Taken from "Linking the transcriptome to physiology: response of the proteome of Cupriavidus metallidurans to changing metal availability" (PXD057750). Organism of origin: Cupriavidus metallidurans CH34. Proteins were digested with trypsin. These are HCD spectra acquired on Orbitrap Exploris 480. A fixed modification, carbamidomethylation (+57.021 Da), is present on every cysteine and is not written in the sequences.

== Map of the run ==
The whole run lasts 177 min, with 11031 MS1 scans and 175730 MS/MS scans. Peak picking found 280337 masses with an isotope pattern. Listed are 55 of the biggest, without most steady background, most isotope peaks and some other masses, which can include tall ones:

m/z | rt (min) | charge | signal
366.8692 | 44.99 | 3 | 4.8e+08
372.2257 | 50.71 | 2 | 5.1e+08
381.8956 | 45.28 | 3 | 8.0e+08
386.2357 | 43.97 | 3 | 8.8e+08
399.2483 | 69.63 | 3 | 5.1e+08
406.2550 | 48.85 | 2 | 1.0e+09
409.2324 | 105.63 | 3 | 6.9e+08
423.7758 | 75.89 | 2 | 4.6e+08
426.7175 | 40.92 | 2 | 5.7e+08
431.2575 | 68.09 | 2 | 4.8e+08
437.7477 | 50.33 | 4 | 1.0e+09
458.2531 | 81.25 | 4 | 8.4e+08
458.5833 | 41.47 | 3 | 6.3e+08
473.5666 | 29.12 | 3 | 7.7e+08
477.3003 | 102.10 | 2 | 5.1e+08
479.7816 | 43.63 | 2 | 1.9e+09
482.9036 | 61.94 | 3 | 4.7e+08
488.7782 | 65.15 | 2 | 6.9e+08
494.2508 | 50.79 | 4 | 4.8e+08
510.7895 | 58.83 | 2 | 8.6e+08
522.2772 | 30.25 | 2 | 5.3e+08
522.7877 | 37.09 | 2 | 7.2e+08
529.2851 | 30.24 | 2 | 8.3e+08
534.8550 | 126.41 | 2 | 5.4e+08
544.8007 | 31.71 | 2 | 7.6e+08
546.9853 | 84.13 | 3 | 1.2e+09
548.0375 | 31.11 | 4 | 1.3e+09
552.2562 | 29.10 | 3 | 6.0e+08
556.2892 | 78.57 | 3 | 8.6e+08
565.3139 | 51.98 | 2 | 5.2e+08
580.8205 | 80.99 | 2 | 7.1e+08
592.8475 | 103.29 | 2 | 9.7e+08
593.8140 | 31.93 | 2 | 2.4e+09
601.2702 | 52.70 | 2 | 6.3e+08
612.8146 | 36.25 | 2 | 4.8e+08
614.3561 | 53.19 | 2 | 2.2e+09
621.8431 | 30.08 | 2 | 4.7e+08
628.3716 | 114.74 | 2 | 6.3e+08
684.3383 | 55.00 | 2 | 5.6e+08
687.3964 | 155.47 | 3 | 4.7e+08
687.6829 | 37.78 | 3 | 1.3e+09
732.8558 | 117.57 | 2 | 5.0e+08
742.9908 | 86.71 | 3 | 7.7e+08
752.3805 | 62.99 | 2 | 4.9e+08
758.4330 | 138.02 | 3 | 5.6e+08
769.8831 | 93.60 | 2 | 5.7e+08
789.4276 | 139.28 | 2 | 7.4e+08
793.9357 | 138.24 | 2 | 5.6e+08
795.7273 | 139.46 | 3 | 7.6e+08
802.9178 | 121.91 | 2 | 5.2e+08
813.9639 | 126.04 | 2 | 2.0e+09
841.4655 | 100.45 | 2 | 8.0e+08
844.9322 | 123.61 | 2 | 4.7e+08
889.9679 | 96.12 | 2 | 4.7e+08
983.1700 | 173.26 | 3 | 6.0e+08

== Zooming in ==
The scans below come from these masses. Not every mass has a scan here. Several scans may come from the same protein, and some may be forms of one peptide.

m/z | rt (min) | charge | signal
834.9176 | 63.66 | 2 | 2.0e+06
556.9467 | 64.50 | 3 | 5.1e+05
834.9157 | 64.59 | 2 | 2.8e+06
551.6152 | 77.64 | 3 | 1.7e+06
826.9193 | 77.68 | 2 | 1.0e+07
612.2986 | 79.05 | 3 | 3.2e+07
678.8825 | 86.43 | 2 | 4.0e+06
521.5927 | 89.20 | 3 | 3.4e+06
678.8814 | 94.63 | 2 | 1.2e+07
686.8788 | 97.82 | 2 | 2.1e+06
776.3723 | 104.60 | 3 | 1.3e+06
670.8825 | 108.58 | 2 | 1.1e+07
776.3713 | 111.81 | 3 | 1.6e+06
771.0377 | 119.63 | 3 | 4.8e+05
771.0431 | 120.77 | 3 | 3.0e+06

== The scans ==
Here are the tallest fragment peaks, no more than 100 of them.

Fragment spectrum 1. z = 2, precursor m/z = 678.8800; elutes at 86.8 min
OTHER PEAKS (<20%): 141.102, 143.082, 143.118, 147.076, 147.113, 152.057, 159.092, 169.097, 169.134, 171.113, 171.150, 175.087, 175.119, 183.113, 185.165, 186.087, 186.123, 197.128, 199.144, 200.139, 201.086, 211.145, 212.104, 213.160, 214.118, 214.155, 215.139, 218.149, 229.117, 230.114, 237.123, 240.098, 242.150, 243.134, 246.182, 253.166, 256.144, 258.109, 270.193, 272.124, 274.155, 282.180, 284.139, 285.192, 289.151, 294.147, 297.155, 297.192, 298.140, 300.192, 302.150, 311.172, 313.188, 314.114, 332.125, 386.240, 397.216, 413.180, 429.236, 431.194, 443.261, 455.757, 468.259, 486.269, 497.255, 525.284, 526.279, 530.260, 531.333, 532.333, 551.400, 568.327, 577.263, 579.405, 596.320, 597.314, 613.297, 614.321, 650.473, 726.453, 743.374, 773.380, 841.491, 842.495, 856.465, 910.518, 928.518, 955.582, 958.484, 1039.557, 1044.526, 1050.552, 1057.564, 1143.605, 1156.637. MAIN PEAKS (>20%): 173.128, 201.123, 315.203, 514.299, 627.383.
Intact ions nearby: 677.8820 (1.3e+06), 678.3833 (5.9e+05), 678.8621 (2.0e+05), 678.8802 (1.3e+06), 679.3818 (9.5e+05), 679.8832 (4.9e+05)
Best match: TVVEW[Oxidation]VLAGAPAK [very likely, 90%]
From: Cytochrome c551/c552 h16_A3570 (Rmet_3424, Q1LHT0)
Fragment annotation:
173.128  a2
201.123  b2
315.203  y3
627.383  y7
514.299  y6
443.261  y5
147.113  y1
1156.637  y11
726.453  y8
229.117  internal VE
1057.564  y10
300.192  b3
386.240  y4
431.194  internal VEW[Oxidation]
928.518  y9
169.097  internal AP
218.149  y2
141.102  internal AP-CO
313.188  internal LAGA
413.180  internal VEW[Oxidation]-H2O
1039.557  y10-H2O
159.092  imm W
314.114  internal EW[Oxidation]-H2O
332.125  internal EW[Oxidation]
297.192  y3-H2O
199.144  internal VV
274.155  internal W[Oxidation]V-CO
530.260  internal VVEW[Oxidation]
282.180  b3-H2O
429.236  b4
185.165  internal VL-CO
242.150  internal LAG
213.160  internal VL
171.150  internal VV-CO
200.139  y2-H2O
302.150  internal W[Oxidation]V
486.269  internal W[Oxidation]VLA
613.297  b5-H2O
183.113  b2-H2O
297.155  internal AGAP

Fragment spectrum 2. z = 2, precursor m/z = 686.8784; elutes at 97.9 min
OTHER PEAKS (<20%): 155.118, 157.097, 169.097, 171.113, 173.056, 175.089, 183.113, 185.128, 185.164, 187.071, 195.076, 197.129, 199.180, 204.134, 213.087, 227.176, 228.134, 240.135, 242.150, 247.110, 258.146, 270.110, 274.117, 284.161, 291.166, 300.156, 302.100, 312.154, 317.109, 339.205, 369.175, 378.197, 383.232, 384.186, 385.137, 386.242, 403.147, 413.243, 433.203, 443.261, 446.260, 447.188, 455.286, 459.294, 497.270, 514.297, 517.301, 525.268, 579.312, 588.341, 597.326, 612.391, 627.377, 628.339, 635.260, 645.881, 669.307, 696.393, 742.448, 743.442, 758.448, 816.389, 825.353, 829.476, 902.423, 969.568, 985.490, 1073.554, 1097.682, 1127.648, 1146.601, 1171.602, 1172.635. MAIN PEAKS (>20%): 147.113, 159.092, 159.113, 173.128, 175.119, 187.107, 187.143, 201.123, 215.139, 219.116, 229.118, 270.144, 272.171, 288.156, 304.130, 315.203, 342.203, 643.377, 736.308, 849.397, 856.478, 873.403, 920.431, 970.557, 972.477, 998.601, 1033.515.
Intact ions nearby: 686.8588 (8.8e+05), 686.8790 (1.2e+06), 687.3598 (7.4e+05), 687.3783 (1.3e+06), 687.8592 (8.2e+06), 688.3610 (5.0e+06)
Relative to scan 1, this peptide measures about 16.00 Da heavier. Recurring here: that scan's b2, y1, y3, y4, y5, y6 and y7. Moved by the same mass: scan 1's y10 to 1073.554, y11 to 1172.635.
Best match: TVVEW[Dioxidation]VLAGAPAK [toss-up, 55%]; alternatively ISGGDLAAVAAGLEK picked at isotope +1 [long shot, 10%]
From: Cytochrome c551/c552 h16_A3570 (Rmet_3424, Q1LHT0), if the peptide is right
Fragment annotation (first sequence):
201.123  b2
173.128  a2
159.092  imm W
315.203  y3
147.113  y1
1073.554  y10
514.297  y6
1172.635  y11
627.377  y7
443.261  y5
497.270  y6-NH3
183.113  b2-H2O
386.242  y4

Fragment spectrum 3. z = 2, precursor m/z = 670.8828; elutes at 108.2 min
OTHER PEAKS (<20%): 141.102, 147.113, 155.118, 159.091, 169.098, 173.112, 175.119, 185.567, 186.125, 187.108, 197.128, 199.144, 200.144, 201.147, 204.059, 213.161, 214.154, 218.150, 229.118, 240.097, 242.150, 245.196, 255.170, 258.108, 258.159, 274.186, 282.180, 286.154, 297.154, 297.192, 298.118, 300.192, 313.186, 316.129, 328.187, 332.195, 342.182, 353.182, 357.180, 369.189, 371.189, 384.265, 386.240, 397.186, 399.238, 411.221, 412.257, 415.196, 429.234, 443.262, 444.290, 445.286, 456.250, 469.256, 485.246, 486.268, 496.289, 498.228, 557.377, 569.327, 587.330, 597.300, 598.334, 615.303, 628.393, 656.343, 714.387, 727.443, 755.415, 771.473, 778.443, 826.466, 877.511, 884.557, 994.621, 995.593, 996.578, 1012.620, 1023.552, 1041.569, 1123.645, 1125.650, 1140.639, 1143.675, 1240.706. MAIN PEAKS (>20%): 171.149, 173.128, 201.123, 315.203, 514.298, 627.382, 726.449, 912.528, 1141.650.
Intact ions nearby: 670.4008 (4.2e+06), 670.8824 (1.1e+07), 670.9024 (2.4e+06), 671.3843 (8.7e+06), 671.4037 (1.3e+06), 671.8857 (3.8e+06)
Compared with scan 1, the neutral mass is about 15.99 Da lighter. Shared peaks include that scan's y1, y2, y3, y4, y5, y6, y7 and y8. Moved by the same mass: scan 1's y9 to 912.528, y10 to 1041.569, y11 to 1140.639.
Best match: TVVEWVLAGAPAK [near certain, 99%]
From: Cytochrome c551/c552 h16_A3570 (Rmet_3424, Q1LHT0)
Fragment annotation:
173.128  a2
201.123  b2
315.203  y3
627.382  y7
171.149  internal VV-CO
514.298  y6
912.528  y9
1141.650  y11+i
726.449  y8
443.262  y5
1140.639  y11
229.118  internal VE
1041.569  y10
159.091  imm W
300.192  b3
415.196  internal VEW
199.144  internal VV
147.113  y1
386.240  y4
429.234  b4
286.154  internal WV
258.159  internal WV-CO
218.150  y2
169.098  internal AP
316.129  internal EW
328.187  internal VVE
297.192  y3-H2O
397.186  internal VEW-H2O
141.102  internal AP-CO
242.150  internal LAG
313.186  internal LAGA
282.180  b3-H2O
597.300  b5-H2O
297.154  internal AGAP
411.221  b4-H2O
1023.552  y10-H2O
714.387  b6
399.238  internal WVL
298.118  internal EW-H2O
213.161  internal VL

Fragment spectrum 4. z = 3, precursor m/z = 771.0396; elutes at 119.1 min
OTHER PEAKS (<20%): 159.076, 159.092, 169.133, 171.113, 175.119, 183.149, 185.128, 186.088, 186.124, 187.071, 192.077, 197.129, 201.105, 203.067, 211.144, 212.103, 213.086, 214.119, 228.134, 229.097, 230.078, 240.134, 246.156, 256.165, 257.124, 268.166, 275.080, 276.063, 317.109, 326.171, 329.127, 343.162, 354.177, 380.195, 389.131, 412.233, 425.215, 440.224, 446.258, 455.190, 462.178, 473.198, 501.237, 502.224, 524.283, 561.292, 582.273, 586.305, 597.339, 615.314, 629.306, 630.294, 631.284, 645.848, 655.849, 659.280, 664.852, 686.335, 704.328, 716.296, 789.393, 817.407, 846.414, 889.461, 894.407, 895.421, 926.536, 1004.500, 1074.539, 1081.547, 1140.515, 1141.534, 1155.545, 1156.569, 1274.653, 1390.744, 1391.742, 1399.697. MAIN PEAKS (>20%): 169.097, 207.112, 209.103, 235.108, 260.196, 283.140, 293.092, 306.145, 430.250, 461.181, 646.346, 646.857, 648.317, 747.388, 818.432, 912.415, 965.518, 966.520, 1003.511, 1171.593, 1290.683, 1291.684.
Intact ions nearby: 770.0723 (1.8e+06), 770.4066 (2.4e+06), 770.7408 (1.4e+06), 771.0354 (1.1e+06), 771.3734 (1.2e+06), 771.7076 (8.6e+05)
Best match: N[Deamidated]GGSGVWGPVPMPANAAVSDADLK [near certain, 98%]
From: Cytochrome c551/c552 h16_A3570 (Rmet_3424, Q1LHT0)
Fragment annotation:
818.432  y8
1171.593  y12
912.415  b10
283.140  internal PAN
648.317  y6
747.388  y7
260.196  y2
1003.511  y10
317.109  b4
586.305  y12(2+)
716.296  b8
659.280  b7
1140.515  b12
889.461  y9
354.177  internal PANA
455.190  b6-H2O
473.198  b6
446.258  y4
582.273  internal PMPANA
1074.539  y11
230.078  b3
789.393  y16-H2O(2+)
159.092  imm W
1399.697  y14
425.215  internal PANAA
389.131  internal SDAD
257.124  internal ANA
524.283  internal PANAAV
631.284  y6-NH3
894.407  b10-H2O
561.292  y5

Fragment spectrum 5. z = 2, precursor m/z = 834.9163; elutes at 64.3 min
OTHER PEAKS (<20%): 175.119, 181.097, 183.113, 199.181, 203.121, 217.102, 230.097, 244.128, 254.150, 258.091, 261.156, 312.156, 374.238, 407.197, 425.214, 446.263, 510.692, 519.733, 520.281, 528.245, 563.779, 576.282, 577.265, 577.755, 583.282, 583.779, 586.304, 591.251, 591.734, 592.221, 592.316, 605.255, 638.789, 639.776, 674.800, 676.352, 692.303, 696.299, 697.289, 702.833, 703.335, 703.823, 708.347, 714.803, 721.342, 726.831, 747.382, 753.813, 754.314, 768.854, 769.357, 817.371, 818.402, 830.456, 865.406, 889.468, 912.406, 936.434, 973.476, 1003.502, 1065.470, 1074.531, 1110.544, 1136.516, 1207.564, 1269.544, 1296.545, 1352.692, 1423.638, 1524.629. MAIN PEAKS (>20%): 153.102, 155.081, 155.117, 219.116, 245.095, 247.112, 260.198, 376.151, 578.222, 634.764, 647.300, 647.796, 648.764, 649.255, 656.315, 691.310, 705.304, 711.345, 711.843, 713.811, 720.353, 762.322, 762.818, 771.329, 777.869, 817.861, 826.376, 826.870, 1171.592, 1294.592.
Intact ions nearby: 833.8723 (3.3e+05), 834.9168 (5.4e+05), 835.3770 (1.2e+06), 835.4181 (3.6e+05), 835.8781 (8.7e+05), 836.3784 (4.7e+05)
Relative to scan 4, the neutral mass is about 642.28 Da lighter. The peaks in common include that scan's y2, y4, y7, y9, y10, y11, y12 and y12(2+).
Best match: GPVPM[Oxidation]PANAAVSDADLK [very likely, 90%]
From: Cytochrome c551/c552 h16_A3570 (Rmet_3424, Q1LHT0)
Fragment annotation:
1171.592  y12
155.081  b2
260.198  y2
1294.592  b14
708.347  y14(2+)
586.304  y12(2+)
889.468  y9
1003.502  y10
446.263  y4
254.150  b3
1074.531  y11
747.382  y7

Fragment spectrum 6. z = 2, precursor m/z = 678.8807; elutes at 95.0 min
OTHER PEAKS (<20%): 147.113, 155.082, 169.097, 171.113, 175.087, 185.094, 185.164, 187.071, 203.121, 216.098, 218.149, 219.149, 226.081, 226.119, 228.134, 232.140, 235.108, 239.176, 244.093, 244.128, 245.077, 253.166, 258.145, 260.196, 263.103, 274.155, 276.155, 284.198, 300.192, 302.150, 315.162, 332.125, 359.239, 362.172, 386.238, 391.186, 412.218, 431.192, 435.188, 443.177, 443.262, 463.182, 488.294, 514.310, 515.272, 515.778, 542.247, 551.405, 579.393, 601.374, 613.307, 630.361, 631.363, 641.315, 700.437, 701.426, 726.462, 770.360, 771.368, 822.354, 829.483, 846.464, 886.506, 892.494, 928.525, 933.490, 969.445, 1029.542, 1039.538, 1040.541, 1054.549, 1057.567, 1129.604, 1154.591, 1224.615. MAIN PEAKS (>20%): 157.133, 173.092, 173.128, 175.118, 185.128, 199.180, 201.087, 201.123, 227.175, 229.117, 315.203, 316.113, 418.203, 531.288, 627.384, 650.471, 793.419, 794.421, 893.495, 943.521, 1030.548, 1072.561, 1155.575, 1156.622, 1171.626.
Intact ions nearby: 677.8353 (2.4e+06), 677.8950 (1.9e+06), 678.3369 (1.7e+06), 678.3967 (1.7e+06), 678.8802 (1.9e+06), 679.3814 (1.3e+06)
Best match: ALVEGGEVIEALR picked at isotope +1 [very likely, 90%]
From: DNA-directed RNA polymerase subunit beta' (rpoC, Q1LI21)
Fragment annotation:
185.128  b2
943.521  y9
1072.561  y10
157.133  a2
175.118  y1
1171.626  y11
601.374  y5
886.506  y8
700.437  y6
1154.591  y11-NH3
1054.549  y10-H2O
284.198  b3
829.483  y7
359.239  y3

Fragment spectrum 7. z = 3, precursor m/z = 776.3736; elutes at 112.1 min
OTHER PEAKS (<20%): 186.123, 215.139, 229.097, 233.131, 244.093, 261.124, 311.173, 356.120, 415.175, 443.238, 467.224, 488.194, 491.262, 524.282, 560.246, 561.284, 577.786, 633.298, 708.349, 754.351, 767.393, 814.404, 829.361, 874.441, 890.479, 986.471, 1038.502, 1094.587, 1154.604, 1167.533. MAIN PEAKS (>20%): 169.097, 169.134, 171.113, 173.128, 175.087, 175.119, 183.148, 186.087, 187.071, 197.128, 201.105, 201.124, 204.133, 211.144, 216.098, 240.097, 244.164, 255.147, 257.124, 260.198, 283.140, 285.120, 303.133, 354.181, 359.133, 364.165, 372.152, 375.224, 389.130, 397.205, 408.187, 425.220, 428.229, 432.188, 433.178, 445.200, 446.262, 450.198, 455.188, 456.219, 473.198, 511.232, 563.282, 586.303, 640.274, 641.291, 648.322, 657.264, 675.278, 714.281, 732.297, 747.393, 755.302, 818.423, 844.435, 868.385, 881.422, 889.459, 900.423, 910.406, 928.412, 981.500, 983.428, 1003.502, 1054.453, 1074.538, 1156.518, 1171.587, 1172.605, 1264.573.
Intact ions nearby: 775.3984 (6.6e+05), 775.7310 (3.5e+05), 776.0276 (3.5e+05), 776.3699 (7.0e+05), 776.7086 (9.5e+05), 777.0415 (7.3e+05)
Compared with scan 4, this peptide measures about 16.00 Da heavier. Shared peaks include that scan's y6, y7, y8, y9, y10, y11, y12 and y12(2+). Moved by the same mass: scan 4's b7 to 675.278, b8 to 732.297, b10 to 928.412, b12 to 1156.518.
Best match: N[Deamidated]GGSGVW[Oxidation]GPVPMPANAAVSDADLK [near certain, 99%]
From: Cytochrome c551/c552 h16_A3570 (Rmet_3424, Q1LHT0)
Fragment annotation:
928.412  b10
818.423  y8
648.322  y6
283.140  internal PAN
1171.587  y12
1003.502  y10
260.198  y2
586.303  y12(2+)
747.393  y7
257.124  internal ANA
889.459  y9
1156.518  b12
446.262  y4
511.232  internal PMPAN
675.278  b7
389.130  internal SDAD
473.198  b6
732.297  b8
910.406  b10-H2O
900.423  a10
1074.538  y11
714.281  b8-H2O
657.264  b7-H2O
425.220  internal PVPM
375.224  y3
455.188  b6-H2O
356.120  b5-H2O
829.361  b9
561.284  y5
577.786  y12-NH3(2+)
986.471  y10-NH3
524.282  internal PANAAV

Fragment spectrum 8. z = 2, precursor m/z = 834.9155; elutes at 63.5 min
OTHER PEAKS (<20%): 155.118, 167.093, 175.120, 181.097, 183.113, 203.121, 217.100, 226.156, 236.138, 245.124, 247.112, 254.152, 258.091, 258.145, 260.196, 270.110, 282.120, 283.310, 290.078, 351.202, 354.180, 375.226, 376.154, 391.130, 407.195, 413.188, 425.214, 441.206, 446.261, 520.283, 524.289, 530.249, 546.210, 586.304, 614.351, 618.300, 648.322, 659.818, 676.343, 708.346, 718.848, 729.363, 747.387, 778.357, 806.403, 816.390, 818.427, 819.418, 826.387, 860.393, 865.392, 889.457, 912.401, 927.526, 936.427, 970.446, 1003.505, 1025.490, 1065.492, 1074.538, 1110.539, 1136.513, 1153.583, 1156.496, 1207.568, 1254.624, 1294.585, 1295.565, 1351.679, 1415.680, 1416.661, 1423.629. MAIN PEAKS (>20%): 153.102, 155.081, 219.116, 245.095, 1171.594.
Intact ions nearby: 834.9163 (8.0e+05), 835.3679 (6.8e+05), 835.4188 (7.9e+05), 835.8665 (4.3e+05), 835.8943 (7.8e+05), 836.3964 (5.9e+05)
Same precursor as scan 5. The peaks in common include scan 5's y4, y7, y9, y10, y11, y12, y12(2+) and y14(2+).
Best match: GPVPM[Oxidation]PANAAVSDADLK [near certain, 99%]
From: Cytochrome c551/c552 h16_A3570 (Rmet_3424, Q1LHT0)
Fragment annotation:
1171.594  y12
155.081  b2
260.196  y2
708.346  y14(2+)
1003.505  y10
648.322  y6
1351.679  y14-CH4SO
676.343  y14-CH4SO(2+)
818.427  y8
586.304  y12(2+)
747.387  y7
889.457  y9
1415.680  y14
254.152  b3
1074.538  y11
226.156  a3
659.818  y13(2+)
446.261  y4
425.214  internal PANAA
413.188  internal PM[Oxidation]PA
1254.624  y13-CH4SO
1153.583  y12-H2O
351.202  b4
258.145  internal AVS
236.138  b3-H2O
806.403  y16(2+)
375.226  y3

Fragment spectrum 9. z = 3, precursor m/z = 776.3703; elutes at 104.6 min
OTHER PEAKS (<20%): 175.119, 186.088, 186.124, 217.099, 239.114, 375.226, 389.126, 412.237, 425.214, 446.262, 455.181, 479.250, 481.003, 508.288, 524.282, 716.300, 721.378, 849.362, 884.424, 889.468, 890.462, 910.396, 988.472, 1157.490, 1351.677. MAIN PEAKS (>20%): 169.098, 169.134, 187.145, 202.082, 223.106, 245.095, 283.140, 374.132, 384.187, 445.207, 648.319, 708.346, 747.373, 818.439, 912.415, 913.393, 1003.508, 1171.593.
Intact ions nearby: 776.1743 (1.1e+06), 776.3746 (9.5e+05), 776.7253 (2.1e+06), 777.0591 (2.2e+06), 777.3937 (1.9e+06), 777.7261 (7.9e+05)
The same precursor as scan 7, but 8 min earlier. A modification may sit on another residue here, which would move the fragments between the two sites. Recurring here: scan 7's y3, y4, y6, y8, y9, y10 and y12.
Best match: N[Deamidated]GGSGVWGPVPM[Oxidation]PANAAVSDADLK [likely, 80%]
From: Cytochrome c551/c552 h16_A3570 (Rmet_3424, Q1LHT0), if the peptide is right
Fragment annotation:
1171.593  y12
818.439  y8
202.082  a3
648.319  y6
912.415  b10
1003.508  y10
283.140  internal PAN
708.346  y14(2+)
374.132  b5
446.262  y4
425.214  internal PANAA
455.181  b6-H2O
716.300  b8
884.424  a10
375.226  y3
889.468  y9
524.282  internal PANAAV

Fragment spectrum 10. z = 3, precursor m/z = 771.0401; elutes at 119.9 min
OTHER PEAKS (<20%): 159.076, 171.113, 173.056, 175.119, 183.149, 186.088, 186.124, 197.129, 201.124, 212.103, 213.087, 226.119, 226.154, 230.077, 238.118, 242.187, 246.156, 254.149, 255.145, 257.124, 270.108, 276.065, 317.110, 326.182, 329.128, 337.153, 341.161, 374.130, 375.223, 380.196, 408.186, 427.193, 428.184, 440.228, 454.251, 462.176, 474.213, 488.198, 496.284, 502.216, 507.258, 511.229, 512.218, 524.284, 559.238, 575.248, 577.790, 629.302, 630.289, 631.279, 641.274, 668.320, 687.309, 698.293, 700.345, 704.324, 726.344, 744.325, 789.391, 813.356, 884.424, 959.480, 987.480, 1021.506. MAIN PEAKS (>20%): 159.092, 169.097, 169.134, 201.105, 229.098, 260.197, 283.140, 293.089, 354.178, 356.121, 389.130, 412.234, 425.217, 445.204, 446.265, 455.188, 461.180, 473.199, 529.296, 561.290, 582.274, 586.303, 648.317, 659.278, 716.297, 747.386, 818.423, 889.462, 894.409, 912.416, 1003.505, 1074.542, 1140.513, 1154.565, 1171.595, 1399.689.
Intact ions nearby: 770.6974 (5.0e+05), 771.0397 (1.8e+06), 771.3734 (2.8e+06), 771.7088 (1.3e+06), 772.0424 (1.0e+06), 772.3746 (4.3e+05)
Same precursor as scan 4. Shared peaks include that scan's y7, y8, y9, y10, y11, y12, y12(2+) and y14.
Best match: N[Deamidated]GGSGVWGPVPMPANAAVSDADLK [near certain, 99%]
From: Cytochrome c551/c552 h16_A3570 (Rmet_3424, Q1LHT0)
Fragment annotation:
1171.595  y12
818.423  y8
648.317  y6
912.416  b10
283.140  internal PAN
747.386  y7
169.097  internal PA
260.197  y2
716.297  b8
1003.505  y10
169.134  internal PV-CO
354.178  internal PANA
889.462  y9
445.204  a6
1140.513  b12
586.303  y12(2+)
659.278  b7
473.199  b6
389.130  internal SDAD
446.265  y4
455.188  b6-H2O
425.217  internal PANAA
1074.542  y11
1399.689  y14
894.409  b10-H2O
159.092  imm W
561.290  y5
1154.565  y12-NH3
582.274  internal PMPANA
356.121  b5-H2O
440.228  internal VWGP
186.088  internal AN
698.293  b8-H2O
884.424  a10
257.124  internal ANA
197.129  internal PV
374.130  b5
375.223  y3
641.274  b7-H2O
524.284  internal PANAAV
813.356  b9
631.279  a7
254.149  internal GPV
171.113  internal AV
230.077  b3
341.161  internal WGP
317.110  b4
173.056  b2
577.790  y12-NH3(2+)
242.187  y2-H2O
700.345  y14(2+)
511.229  internal PMPAN

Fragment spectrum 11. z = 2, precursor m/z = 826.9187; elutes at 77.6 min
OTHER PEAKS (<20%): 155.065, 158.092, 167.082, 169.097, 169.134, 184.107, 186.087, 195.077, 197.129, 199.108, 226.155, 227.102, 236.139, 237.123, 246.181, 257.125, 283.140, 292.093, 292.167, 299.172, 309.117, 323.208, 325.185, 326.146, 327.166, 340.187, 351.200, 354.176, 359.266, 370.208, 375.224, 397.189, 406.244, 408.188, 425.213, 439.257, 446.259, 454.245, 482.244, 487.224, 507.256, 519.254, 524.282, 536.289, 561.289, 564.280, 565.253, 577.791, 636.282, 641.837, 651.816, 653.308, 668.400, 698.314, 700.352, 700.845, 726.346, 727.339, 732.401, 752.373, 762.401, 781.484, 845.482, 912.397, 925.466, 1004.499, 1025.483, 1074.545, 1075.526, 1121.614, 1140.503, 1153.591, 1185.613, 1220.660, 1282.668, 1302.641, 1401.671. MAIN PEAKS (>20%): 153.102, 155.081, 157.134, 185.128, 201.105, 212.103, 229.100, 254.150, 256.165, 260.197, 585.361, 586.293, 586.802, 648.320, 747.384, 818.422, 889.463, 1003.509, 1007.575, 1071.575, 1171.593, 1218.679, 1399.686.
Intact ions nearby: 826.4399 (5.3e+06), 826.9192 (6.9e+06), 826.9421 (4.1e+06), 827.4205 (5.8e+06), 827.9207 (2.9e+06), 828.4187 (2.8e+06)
Compared with scan 8, the neutral mass is about 15.99 Da lighter. Recurring here: that scan's y6, y7, y8, y9, y10, y11, y12 and y12(2+). Shifted by that mass, divided by the ion's charge: that scan's y13(2+) to 651.816, y14 to 1399.686, y14(2+) to 700.352.
Best match: GPVPMPANAAVSDADLK [near certain, 99%]
From: Cytochrome c551/c552 h16_A3570 (Rmet_3424, Q1LHT0)
Fragment annotation:
1171.593  y12
155.081  b2
586.293  y12(2+)
1399.686  y14
818.422  y8
648.320  y6
1003.509  y10
260.197  y2
747.384  y7
254.150  b3
889.463  y9
283.140  internal PAN
425.213  internal PANAA
1074.545  y11
226.155  a3
354.176  internal PANA
351.200  b4
236.139  b3-H2O
524.282  internal PANAAV
1075.526  b12-NH3
1302.641  y13
446.259  y4
323.208  a4
700.352  y14(2+)
651.816  y13(2+)
561.289  y5
482.244  b5
454.245  a5
1153.591  y12-H2O
257.125  internal ANA
577.791  y12-NH3(2+)
375.224  y3
397.189  internal PMPA

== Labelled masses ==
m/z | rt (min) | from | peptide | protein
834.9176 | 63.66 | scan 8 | GPVPM[Oxidation]PANAAVSDADLK | Cytochrome c551/c552 h16_A3570 (Q1LHT0)
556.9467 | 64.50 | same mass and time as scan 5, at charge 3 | GPVPM[Oxidation]PANAAVSDADLK | Cytochrome c551/c552 h16_A3570 (Q1LHT0)
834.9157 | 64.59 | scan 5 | GPVPM[Oxidation]PANAAVSDADLK | Cytochrome c551/c552 h16_A3570 (Q1LHT0)
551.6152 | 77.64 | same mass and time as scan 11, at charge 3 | GPVPMPANAAVSDADLK | Cytochrome c551/c552 h16_A3570 (Q1LHT0)
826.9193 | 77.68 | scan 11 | GPVPMPANAAVSDADLK | Cytochrome c551/c552 h16_A3570 (Q1LHT0)
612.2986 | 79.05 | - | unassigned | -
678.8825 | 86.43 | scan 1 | TVVEW[Oxidation]VLAGAPAK | Cytochrome c551/c552 h16_A3570 (Q1LHT0)
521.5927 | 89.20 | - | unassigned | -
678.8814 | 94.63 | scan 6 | ALVEGGEVIEALR picked at isotope +1 | rpoC
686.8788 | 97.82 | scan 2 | TVVEW[Dioxidation]VLAGAPAK (uncertain) | Cytochrome c551/c552 h16_A3570 (Q1LHT0), if the peptide is right
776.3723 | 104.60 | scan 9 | N[Deamidated]GGSGVWGPVPM[Oxidation]PANAAVSDADLK (uncertain) | Cytochrome c551/c552 h16_A3570 (Q1LHT0), if the peptide is right
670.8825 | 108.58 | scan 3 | TVVEWVLAGAPAK | Cytochrome c551/c552 h16_A3570 (Q1LHT0)
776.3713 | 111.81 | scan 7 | N[Deamidated]GGSGVW[Oxidation]GPVPMPANAAVSDADLK | Cytochrome c551/c552 h16_A3570 (Q1LHT0)
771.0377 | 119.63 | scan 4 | N[Deamidated]GGSGVWGPVPMPANAAVSDADLK | Cytochrome c551/c552 h16_A3570 (Q1LHT0)
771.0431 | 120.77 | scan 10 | N[Deamidated]GGSGVWGPVPMPANAAVSDADLK | Cytochrome c551/c552 h16_A3570 (Q1LHT0)

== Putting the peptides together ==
- Scans 1, 3, 4, 5, 7, 8, 10 and 11: 3 peptides of Cytochrome c551/c552 h16_A3570 (Rmet_3424, Q1LHT0). These scans cover residues 72-108 of its 108 residues. Scans 2 and 9 may belong here too.